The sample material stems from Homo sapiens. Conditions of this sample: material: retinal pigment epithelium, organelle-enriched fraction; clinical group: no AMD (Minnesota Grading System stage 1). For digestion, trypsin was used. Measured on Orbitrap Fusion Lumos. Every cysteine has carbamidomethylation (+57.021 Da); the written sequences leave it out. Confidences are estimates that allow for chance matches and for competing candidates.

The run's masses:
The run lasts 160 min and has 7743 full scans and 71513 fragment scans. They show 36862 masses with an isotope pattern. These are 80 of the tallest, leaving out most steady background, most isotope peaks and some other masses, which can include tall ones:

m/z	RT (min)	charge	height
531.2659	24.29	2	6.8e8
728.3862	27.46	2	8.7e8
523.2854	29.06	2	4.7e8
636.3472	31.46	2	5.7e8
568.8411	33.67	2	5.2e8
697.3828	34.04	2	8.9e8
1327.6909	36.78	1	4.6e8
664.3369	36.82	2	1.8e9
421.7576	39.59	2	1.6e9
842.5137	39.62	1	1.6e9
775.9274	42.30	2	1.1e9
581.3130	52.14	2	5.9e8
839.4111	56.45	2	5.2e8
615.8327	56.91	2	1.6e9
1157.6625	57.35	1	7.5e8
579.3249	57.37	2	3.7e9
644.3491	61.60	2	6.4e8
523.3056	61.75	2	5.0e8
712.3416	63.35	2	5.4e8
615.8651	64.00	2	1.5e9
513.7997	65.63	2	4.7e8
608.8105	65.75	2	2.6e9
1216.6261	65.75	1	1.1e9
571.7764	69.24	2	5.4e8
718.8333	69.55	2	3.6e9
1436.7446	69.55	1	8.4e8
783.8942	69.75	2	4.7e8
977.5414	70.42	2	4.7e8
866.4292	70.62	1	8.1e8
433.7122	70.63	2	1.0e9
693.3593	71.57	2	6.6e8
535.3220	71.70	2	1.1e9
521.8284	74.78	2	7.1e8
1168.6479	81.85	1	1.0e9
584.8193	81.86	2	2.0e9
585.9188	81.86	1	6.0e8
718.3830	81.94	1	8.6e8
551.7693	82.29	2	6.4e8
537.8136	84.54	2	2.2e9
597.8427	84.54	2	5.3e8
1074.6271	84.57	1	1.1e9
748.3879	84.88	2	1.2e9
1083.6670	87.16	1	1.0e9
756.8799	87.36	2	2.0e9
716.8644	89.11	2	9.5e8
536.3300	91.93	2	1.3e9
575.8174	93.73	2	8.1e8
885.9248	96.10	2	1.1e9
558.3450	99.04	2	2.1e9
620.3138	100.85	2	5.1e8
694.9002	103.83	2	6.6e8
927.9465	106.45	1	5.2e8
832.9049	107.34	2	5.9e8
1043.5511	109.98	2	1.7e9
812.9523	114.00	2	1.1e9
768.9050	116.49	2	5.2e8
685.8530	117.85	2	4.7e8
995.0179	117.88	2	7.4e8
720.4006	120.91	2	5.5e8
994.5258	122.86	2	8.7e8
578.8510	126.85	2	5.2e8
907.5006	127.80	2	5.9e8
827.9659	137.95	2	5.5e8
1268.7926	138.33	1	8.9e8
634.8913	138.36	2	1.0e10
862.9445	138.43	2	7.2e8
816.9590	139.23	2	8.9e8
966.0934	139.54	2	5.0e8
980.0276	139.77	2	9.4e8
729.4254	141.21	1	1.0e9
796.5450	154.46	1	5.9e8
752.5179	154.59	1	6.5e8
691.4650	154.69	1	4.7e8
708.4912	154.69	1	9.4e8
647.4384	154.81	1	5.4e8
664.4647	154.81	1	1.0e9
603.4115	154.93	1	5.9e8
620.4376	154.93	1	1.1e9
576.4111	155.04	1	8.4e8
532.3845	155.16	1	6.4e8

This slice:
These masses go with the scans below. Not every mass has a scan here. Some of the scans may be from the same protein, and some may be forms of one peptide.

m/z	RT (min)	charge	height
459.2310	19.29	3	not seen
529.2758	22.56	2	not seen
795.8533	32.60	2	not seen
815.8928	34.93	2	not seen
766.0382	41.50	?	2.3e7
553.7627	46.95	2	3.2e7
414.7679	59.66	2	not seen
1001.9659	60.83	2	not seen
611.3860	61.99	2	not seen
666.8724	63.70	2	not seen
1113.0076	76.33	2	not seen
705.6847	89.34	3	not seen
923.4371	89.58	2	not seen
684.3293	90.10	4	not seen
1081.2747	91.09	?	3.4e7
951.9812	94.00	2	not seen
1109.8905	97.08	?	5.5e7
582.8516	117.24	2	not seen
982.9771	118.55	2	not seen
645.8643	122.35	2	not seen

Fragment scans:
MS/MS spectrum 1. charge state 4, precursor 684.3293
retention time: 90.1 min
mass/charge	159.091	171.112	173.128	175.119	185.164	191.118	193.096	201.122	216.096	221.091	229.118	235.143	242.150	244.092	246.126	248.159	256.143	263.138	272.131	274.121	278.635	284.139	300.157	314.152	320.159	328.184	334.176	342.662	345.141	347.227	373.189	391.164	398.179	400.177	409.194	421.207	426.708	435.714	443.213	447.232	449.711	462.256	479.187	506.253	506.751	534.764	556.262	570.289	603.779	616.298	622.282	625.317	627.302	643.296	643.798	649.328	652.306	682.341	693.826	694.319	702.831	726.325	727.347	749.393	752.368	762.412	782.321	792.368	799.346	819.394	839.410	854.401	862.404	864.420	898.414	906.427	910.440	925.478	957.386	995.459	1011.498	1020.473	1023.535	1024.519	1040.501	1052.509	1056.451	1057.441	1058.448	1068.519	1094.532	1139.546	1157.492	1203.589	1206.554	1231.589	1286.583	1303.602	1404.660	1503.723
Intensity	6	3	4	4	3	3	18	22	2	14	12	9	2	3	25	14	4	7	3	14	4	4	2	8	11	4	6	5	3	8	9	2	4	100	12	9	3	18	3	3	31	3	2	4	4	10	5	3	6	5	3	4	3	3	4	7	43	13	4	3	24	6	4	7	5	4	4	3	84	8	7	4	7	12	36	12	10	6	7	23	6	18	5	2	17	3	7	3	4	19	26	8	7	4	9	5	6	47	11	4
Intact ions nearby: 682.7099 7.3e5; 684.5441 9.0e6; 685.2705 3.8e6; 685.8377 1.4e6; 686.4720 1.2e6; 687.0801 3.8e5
Annotation:
- 159.091: imm(W)
- 171.112: internal LG
- 173.128: internal VT-CO
- 193.096: internal GY-CO
- 201.122: internal VT
- 221.091: internal GY
- 235.143: internal YV-CO
- 244.092: internal AGD
- 248.159: y2
- 256.143: internal PW-CO
- 263.138: internal YV
- 272.131: b2
- 278.635: b4^2
- 284.139: internal PW
- 314.152: b5^2
- 320.159: internal GYV
- 328.184: internal DVL
- 334.176: internal LGY
- 342.662: b6^2
- 347.227: y3
- 398.179: internal PWN
- 400.177: b7^2
- 409.194: b3
- 421.207: internal GYVT
- 449.711: b8^2
- 462.256: y4
- 506.253: b9^2
- 506.751: b9^2 M+1
- 534.764: b10^2
- 556.262: b4
- 603.779: y10^2
- 616.298: b11^2
- 625.317: y5
- 627.302: b5
- 643.296: y11-H2O^2
- 643.798: y11-NH3^2
- 652.306: y11^2
- 682.341: y6
- 693.826: y12-H2O^2
- 694.319: y12-NH3^2
- 702.831: y12^2
- 752.368: y13^2
- 782.321: b7-NH3
- 799.346: b7
- 819.394: y7
- 862.404: y15^2
- 898.414: b8
- 906.427: y8
- 910.440: y16-NH3^2
- 1011.498: b9
- 1020.473: y9
- 1068.519: b10
- 1203.589: a11
- 1206.554: y10
- 1231.589: b11
- 1286.583: y11-NH3
- 1303.602: y11
- 1404.660: y12
- 1503.723: y13
Best hit: DRHFAGDVLGYVTPWNSHGYDVTK
How sure: almost certain, 99%
Protein: Chitinase domain-containing protein 1 (CHID1, Q9BWS9)

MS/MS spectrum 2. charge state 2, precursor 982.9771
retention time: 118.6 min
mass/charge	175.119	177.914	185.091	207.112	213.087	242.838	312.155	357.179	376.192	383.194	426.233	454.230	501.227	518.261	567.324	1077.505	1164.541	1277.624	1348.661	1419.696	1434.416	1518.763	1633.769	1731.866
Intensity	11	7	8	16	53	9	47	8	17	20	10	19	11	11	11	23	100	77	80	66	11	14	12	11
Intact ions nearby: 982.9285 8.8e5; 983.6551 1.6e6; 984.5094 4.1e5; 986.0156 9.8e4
Annotation:
- 175.119: y1
- 185.091: internal PD-CO
- 207.112: a2
- 213.087: internal PD
- 312.155: internal PDV
- 357.179: internal DVAA
- 376.192: y3
- 383.194: internal PDVA
- 454.230: internal PDVAA
- 1077.505: y9
- 1164.541: y10
- 1277.624: y11
- 1348.661: y12
- 1419.696: y13
- 1518.763: y14
Best hit: AYPDVAALSD[Dehydrated]GYWVVSNR
How sure: more likely than not, 80%
Protein: Tripeptidyl-peptidase 1 (TPP1, O14773), if the peptide is right

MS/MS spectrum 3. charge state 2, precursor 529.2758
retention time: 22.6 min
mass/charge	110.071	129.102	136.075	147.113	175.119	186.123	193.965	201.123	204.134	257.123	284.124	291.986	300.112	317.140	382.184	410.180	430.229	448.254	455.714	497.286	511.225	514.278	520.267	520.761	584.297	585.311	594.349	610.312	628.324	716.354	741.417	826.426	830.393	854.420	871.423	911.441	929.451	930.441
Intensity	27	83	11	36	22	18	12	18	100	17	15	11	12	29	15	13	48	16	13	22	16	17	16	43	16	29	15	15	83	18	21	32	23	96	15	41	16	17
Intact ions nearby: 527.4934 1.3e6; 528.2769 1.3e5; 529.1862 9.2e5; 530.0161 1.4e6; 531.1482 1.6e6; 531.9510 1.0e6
Annotation:
- 129.102: y1-H2O
- 147.113: y1
- 186.123: y2-H2O
- 204.134: y2
- 284.124: internal PEG
- 300.112: b2-NH3
- 317.140: b2
- 430.229: y4
- 520.267: precursor-H2O^2
- 520.761: precursor-NH3^2
- 610.312: b5-H2O
- 628.324: b5
- 741.417: y7
- 826.426: a7
- 854.420: b7
- 911.441: b8
Best hit: CRPLTPEGK
How sure: almost certain, 99%
Protein: NPC intracellular cholesterol transporter 1 (NPC1, O15118)

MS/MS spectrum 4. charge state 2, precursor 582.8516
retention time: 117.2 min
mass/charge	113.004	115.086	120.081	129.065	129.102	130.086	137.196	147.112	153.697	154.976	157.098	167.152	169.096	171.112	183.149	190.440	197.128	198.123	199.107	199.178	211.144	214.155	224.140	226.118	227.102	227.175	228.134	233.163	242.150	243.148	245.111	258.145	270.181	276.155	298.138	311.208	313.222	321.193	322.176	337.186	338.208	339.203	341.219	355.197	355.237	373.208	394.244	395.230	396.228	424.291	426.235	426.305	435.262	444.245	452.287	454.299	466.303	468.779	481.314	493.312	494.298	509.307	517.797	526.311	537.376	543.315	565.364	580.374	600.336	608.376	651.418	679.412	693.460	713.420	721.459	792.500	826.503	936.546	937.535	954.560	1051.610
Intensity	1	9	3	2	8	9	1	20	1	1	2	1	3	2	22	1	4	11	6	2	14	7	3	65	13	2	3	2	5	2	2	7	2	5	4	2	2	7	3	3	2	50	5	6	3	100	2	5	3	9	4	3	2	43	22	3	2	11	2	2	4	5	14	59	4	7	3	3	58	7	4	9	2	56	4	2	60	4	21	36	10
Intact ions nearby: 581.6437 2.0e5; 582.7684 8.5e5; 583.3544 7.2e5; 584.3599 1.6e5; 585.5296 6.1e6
Annotation:
- 129.102: y1-H2O
- 130.086: y1-NH3
- 147.112: y1
- 198.123: a2
- 226.118: b2
- 311.208: a3
- 321.193: b3-H2O
- 322.176: b3-NH3
- 339.203: b3
- 452.287: internal QPLL
- 826.503: y7
Best hit: QPLEVQPLLK
How sure: more likely than not, 65%
Protein: Plexin-B3 (PLXNB3, Q9ULL4), if the peptide is right

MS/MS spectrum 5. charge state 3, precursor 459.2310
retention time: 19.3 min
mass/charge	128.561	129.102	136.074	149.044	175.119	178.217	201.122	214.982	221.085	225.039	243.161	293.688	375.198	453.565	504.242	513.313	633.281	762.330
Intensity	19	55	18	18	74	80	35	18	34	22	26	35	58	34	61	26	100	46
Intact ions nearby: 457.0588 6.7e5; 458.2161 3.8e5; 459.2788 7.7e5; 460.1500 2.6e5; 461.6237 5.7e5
Annotation:
- 175.119: y1
- 201.122: internal VT
- 375.198: y3
- 504.242: y4
- 513.313: b4
- 633.281: y5
- 762.330: y6
Best hit: RKEVTEEEAER
How sure: almost certain, 99%
Protein: Centrosomal protein of 131 kDa (CEP131, Q9UPN4)

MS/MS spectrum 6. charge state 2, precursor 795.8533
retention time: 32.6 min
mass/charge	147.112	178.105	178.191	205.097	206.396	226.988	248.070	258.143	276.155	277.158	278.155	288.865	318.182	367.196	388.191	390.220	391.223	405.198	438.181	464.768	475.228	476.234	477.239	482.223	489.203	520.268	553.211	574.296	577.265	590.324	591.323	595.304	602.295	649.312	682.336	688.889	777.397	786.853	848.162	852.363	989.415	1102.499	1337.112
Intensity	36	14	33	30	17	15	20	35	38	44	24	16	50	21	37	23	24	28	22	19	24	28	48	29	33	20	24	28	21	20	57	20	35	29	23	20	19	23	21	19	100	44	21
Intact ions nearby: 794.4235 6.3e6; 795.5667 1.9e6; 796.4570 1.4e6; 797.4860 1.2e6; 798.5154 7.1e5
Annotation:
- 147.112: y1
- 278.155: y2
- 438.181: y3
- 489.203: b4
- 553.211: y4
- 574.296: a5
- 577.265: b10^2
- 602.295: b5
- 786.853: precursor-H2O^2
- 852.363: y7
- 989.415: y8
- 1102.499: y9
Best hit: YSTHLHLADDCMK
How sure: almost certain, 99%
Protein: Syntaxin-binding protein 2 (STXBP2, Q15833)

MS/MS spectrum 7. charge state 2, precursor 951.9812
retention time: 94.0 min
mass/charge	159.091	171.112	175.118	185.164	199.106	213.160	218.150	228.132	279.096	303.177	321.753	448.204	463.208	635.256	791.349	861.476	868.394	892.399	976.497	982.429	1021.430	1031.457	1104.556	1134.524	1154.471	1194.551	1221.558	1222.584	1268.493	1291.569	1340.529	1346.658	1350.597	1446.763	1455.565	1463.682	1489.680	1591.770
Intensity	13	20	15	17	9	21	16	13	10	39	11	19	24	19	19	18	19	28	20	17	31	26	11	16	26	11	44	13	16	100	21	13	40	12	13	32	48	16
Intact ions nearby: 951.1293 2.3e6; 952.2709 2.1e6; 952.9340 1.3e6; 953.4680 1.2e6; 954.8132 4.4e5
Annotation:
- 175.118: y1
- 185.164: a2
- 213.160: b2
- 463.208: y3
- 635.256: y5
- 791.349: y7
- 892.399: y8
- 1021.430: y9
- 1134.524: y10
- 1221.558: y11
- 1350.597: y12
- 1463.682: y13
Best hit: VLVQLESLETGVGDQCR
How sure: almost certain, 99%
Protein: Plexin-B3 (PLXNB3, Q9ULL4)
Further peaks fit a co-eluting peptide: EGIDPTPYYWYTDQR [z=2] - y2 303.177, y6 868.394, y7 1031.457, y9 1291.569, y11 1489.680

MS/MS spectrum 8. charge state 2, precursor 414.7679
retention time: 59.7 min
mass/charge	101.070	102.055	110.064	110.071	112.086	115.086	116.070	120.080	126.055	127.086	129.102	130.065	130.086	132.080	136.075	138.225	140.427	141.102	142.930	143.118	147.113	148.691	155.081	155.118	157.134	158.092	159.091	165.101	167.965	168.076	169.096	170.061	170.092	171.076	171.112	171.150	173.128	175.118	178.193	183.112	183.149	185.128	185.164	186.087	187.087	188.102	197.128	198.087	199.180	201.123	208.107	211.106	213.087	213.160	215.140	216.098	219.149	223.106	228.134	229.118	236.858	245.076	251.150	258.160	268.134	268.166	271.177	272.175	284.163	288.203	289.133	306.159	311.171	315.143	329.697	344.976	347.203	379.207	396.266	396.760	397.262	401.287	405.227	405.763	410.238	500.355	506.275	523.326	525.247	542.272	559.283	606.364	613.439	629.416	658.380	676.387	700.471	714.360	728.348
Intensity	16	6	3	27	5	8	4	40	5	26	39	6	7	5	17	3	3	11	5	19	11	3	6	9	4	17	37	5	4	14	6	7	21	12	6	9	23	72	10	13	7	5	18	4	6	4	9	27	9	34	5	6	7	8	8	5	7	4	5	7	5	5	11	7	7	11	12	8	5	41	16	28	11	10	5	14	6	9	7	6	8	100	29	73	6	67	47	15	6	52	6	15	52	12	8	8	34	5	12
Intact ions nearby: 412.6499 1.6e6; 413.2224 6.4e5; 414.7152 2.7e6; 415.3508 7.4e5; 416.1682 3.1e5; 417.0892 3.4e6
Annotation:
- 101.070: a1
- 112.086: imm(R-NH3)
- 158.092: y1-NH3
- 175.118: y1
- 188.102: a2
- 198.087: b2-H2O
- 216.098: b2
- 271.177: y2-NH3
- 288.203: y2
- 311.171: b3-H2O
- 401.287: y3
- 405.763: precursor-H2O^2
- 410.238: b4-H2O
- 500.355: y4
- 523.326: b5-H2O
- 613.439: y5
- 700.471: y6
Best hit: QSLVLLR
How sure: almost certain, 99%
Protein: Protein FAM234B (FAM234B, A2RU67)

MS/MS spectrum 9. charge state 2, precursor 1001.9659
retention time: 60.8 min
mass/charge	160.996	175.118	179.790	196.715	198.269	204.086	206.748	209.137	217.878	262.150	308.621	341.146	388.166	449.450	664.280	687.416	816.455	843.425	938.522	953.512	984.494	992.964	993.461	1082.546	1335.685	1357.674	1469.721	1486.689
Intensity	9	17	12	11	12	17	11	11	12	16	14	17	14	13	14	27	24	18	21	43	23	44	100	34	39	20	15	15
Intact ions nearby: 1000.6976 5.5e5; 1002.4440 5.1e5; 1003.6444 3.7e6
Annotation:
- 175.118: y1
- 262.150: y2
- 388.166: b3
- 687.416: y6
- 816.455: y7
- 953.512: y8
- 992.964: precursor-H2O^2
- 993.461: precursor-NH3^2
- 1082.546: y9
- 1357.674: y11
- 1469.721: y12-NH3
Best hit: QMQEEFQEHEAQLLSR
How sure: almost certain, 99%
Protein: Mitochondrial ubiquitin ligase activator of NFKB 1 (MUL1, Q969V5)

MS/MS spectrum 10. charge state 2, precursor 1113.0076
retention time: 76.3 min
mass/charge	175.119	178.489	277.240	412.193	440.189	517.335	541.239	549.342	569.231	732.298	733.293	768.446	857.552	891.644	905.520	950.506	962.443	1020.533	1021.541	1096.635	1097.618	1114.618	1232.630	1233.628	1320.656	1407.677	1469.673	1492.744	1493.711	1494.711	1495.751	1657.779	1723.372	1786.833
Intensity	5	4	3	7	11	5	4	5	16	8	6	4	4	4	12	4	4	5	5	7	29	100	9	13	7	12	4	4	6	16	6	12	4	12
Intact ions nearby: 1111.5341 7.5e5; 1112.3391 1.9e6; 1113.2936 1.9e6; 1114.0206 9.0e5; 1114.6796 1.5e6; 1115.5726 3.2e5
Annotation:
- 175.119: y1
- 412.193: a5
- 440.189: b5
- 541.239: a6
- 569.231: b6
- 732.298: b7
- 905.520: y8
- 1232.630: y11
- 1233.628: y11 M+1
- 1493.711: y14
Best hit: SGSAHEYSSSPDDAIFQSLAR
How sure: highly likely, 90%
Protein: Carboxypeptidase E (CPE, P16870)

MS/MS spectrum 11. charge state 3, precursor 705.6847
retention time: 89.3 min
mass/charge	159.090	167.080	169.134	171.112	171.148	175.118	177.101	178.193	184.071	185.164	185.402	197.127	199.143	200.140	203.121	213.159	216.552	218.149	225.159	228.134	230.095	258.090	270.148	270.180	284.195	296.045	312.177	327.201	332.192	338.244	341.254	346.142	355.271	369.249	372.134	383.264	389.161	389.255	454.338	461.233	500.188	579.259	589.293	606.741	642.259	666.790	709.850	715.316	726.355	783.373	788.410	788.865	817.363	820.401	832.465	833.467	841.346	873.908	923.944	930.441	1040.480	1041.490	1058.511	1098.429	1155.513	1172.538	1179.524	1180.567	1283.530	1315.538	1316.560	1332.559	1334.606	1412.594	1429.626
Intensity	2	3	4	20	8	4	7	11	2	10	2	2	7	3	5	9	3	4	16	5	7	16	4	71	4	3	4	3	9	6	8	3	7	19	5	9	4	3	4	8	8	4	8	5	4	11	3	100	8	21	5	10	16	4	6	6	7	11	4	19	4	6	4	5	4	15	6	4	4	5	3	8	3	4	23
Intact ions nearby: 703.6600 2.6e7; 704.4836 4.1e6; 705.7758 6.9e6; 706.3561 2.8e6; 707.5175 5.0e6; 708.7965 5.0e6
Annotation:
- 171.112: b2
- 171.148: internal VV-CO
- 185.164: internal LV-CO
- 199.143: internal VV
- 200.140: y2-H2O
- 213.159: internal LV
- 218.149: y2
- 230.095: internal PC-CO
- 258.090: internal PC
- 270.180: b3
- 332.192: y3
- 341.254: a4
- 369.249: b4
- 372.134: internal PCN
- 461.233: y4
- 500.188: internal PCNQ
- 589.293: y5
- 666.790: y11^2
- 715.316: y12^2
- 726.355: y6
- 783.373: y7
- 817.363: y14^2
- 873.908: y15^2
- 930.441: y8
- 1040.480: y9-H2O
- 1058.511: y9
- 1155.513: y10-NH3
- 1172.538: y10
- 1315.538: y11-NH3
- 1332.559: y11
- 1412.594: y12-NH3
- 1429.626: y12
Best hit: GLVVLGFPCNQFGHQENAK
How sure: almost certain, 99%
Protein: Glutathione peroxidase 1 (GPX1, P07203)

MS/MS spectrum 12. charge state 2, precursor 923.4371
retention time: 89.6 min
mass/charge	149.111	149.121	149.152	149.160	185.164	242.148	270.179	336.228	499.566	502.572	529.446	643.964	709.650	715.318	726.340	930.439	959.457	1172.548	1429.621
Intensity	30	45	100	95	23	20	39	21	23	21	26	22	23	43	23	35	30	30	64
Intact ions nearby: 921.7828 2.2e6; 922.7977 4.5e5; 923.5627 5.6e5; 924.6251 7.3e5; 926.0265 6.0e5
Compared with scan 11, this peptide measures about 269.17 Da lighter. Shared peaks include scan 11's y6, y8, y10, y12 and y12^2.
Annotation:
- 185.164: a2
- 270.179: b3
- 715.318: y12^2
- 726.340: y6
- 930.439: y8
- 1172.548: y10
- 1429.621: y12
Best hit: VLGFPCNQFGHQENAK
How sure: highly likely, 90%
Protein: Glutathione peroxidase 1 (GPX1, P07203)

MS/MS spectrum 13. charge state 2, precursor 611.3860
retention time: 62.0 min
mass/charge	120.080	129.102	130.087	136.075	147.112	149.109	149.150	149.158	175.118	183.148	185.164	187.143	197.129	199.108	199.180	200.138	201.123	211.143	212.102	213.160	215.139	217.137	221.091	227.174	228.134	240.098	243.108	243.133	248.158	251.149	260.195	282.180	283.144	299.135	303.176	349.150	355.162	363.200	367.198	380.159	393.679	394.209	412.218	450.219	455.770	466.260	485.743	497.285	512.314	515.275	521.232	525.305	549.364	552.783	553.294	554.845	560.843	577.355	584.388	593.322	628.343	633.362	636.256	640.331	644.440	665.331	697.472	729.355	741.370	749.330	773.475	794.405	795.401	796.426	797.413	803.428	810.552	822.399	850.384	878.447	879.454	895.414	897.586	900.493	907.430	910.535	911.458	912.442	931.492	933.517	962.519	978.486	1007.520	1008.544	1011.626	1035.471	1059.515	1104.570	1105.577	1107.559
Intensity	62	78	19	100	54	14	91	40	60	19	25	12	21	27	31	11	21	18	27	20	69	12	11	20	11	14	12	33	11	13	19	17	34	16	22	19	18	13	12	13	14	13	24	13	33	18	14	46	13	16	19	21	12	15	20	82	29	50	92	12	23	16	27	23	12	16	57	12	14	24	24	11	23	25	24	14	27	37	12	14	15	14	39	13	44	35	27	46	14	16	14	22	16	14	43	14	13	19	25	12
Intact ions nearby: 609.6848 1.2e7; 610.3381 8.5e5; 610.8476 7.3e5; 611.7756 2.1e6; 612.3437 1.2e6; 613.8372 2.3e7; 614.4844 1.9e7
Annotation:
- 175.118: y1
- 183.148: a2
- 211.143: b2
- 394.209: b4-H2O
- 412.218: b4
- 525.305: b5
- 554.845: y10^2
- 584.388: y5
- 697.472: y6
- 810.552: y7
- 897.586: y8
- 1011.626: y9
Best hit: IPNSIIPALKR
How sure: almost certain, 99%
Protein: Lysophospholipid acyltransferase 5 (LPCAT3, Q6P1A2)

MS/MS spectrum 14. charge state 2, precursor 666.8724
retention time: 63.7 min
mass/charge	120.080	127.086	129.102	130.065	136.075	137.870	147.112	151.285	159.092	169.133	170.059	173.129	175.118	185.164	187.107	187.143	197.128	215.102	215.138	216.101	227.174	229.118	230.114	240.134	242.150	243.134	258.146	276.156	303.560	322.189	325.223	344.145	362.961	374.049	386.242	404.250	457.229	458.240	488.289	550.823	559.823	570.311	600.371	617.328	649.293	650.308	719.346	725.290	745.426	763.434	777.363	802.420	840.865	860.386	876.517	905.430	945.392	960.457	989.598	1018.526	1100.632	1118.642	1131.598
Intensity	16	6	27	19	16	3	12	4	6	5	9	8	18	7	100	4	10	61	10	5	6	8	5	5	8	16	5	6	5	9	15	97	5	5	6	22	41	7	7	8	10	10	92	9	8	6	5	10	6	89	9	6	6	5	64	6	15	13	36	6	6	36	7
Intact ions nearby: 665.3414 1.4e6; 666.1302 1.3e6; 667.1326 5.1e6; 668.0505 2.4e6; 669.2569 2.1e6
Annotation:
- 129.102: y1-H2O
- 136.075: imm(Y)
- 147.112: y1
- 169.133: internal PV-CO
- 187.107: a2
- 197.128: internal PV
- 215.102: b2
- 215.138: internal EL-CO
- 227.174: internal LL
- 229.118: internal VE
- 243.134: internal EL
- 258.146: y2-H2O
- 276.156: y2
- 325.223: internal PVK
- 344.145: b3
- 386.242: y3-H2O
- 404.250: y3
- 457.229: b4
- 488.289: internal YPVK
- 550.823: y9-H2O^2
- 559.823: y9^2
- 570.311: b5
- 600.371: y5
- 745.426: y6-H2O
- 763.434: y6
- 876.517: y7
- 989.598: y8
- 1100.632: y9-H2O
- 1118.642: y9
Best hit: DVELLYPVKEK
How sure: almost certain, 99%
Protein: Epoxide hydrolase 1 (EPHX1, P07099)

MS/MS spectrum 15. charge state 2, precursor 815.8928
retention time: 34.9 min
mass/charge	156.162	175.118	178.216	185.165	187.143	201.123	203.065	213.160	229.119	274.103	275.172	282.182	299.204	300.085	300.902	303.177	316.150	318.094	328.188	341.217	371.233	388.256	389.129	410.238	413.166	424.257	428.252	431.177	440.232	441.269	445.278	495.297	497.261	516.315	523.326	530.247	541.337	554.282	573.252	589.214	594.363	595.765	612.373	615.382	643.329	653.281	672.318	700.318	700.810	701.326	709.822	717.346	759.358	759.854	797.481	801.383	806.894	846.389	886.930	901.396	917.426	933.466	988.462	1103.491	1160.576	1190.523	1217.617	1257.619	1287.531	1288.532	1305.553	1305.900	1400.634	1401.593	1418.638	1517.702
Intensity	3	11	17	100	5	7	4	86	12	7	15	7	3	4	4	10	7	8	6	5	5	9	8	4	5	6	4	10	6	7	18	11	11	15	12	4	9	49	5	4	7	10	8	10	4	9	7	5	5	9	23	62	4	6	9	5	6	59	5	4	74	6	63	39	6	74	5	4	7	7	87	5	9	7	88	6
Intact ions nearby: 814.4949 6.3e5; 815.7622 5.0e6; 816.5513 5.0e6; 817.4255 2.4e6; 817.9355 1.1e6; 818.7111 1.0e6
Annotation:
- 175.118: y1
- 185.165: a2
- 201.123: internal LD-CO
- 203.065: internal DS
- 213.160: b2
- 229.119: internal LD
- 274.103: internal SDA
- 300.085: internal DSD-H2O
- 303.177: y2
- 316.150: internal LDS
- 318.094: internal DSD
- 328.188: internal VLD
- 389.129: internal DSDA
- 431.177: internal LDSD
- 440.232: y3
- 441.269: b4
- 497.261: y4
- 554.282: y5
- 595.765: y11^2
- 643.329: b6
- 653.281: y12^2
- 700.318: y6-NH3
- 700.810: y13-H2O^2
- 709.822: y13^2
- 717.346: y6
- 759.358: y14^2
- 759.854: y14^2 M+1
- 806.894: precursor-H2O^2
- 846.389: y7
- 917.426: y8
- 988.462: y9
- 1103.491: y10
- 1190.523: y11
- 1287.531: y12-H2O
- 1288.532: y12-NH3
- 1305.553: y12
- 1400.634: y13-H2O
- 1401.593: y13-NH3
- 1418.638: y13
- 1517.702: y14
Best hit: IVLDSDAAEYGGHQR
How sure: almost certain, 99%
Protein: 1,4-alpha-glucan-branching enzyme (GBE1, Q04446)

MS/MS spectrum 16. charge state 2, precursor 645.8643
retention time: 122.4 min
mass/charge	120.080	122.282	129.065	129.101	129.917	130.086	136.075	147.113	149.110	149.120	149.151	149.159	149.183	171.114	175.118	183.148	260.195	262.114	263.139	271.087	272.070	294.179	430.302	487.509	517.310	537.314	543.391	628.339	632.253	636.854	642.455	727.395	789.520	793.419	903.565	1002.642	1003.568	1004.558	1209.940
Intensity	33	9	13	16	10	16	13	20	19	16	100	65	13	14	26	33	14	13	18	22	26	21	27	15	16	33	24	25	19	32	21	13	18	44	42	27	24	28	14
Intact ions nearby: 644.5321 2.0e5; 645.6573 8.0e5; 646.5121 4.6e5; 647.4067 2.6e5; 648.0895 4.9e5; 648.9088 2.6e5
Annotation:
- 120.080: imm(F)
- 129.101: y1-H2O
- 130.086: y1-NH3
- 147.113: y1
- 260.195: y2
- 271.087: b2-H2O
- 272.070: b2-NH3
- 430.302: y4
- 543.391: y5
- 632.253: b5-NH3
- 636.854: precursor-H2O^2
- 642.455: y6
- 789.520: y7
- 903.565: y8
- 1002.642: y9
Best hit: QCVNFVIGLLK
How sure: almost certain, 99%
Protein: Peroxisome biogenesis factor 2 (PEX2, P28328)

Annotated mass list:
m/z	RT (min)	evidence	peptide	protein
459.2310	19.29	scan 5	RKEVTEEEAER	CEP131
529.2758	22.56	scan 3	CRPLTPEGK	NPC1
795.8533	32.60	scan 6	YSTHLHLADDCMK	STXBP2
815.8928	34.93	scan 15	IVLDSDAAEYGGHQR	GBE1
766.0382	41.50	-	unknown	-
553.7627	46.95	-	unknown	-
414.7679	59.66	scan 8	QSLVLLR	FAM234B
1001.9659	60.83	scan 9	QMQEEFQEHEAQLLSR	MUL1
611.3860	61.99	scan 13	IPNSIIPALKR	LPCAT3
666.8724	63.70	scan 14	DVELLYPVKEK	EPHX1
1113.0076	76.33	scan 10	SGSAHEYSSSPDDAIFQSLAR	CPE
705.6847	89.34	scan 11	GLVVLGFPCNQFGHQENAK	GPX1
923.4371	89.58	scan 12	VLGFPCNQFGHQENAK	GPX1
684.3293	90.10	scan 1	DRHFAGDVLGYVTPWNSHGYDVTK	CHID1
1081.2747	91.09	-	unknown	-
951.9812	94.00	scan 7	VLVQLESLETGVGDQCR	PLXNB3
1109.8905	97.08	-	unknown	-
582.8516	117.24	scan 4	QPLEVQPLLK (uncertain)	PLXNB3, if the peptide is right
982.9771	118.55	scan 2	AYPDVAALSD[Dehydrated]GYWVVSNR (uncertain)	TPP1, if the peptide is right
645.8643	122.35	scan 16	QCVNFVIGLLK	PEX2

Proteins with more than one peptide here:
- Scans 11 and 12: 2 peptides of Glutathione peroxidase 1 (GPX1, P07203). These scans cover residues 70-88 of its 203 residues.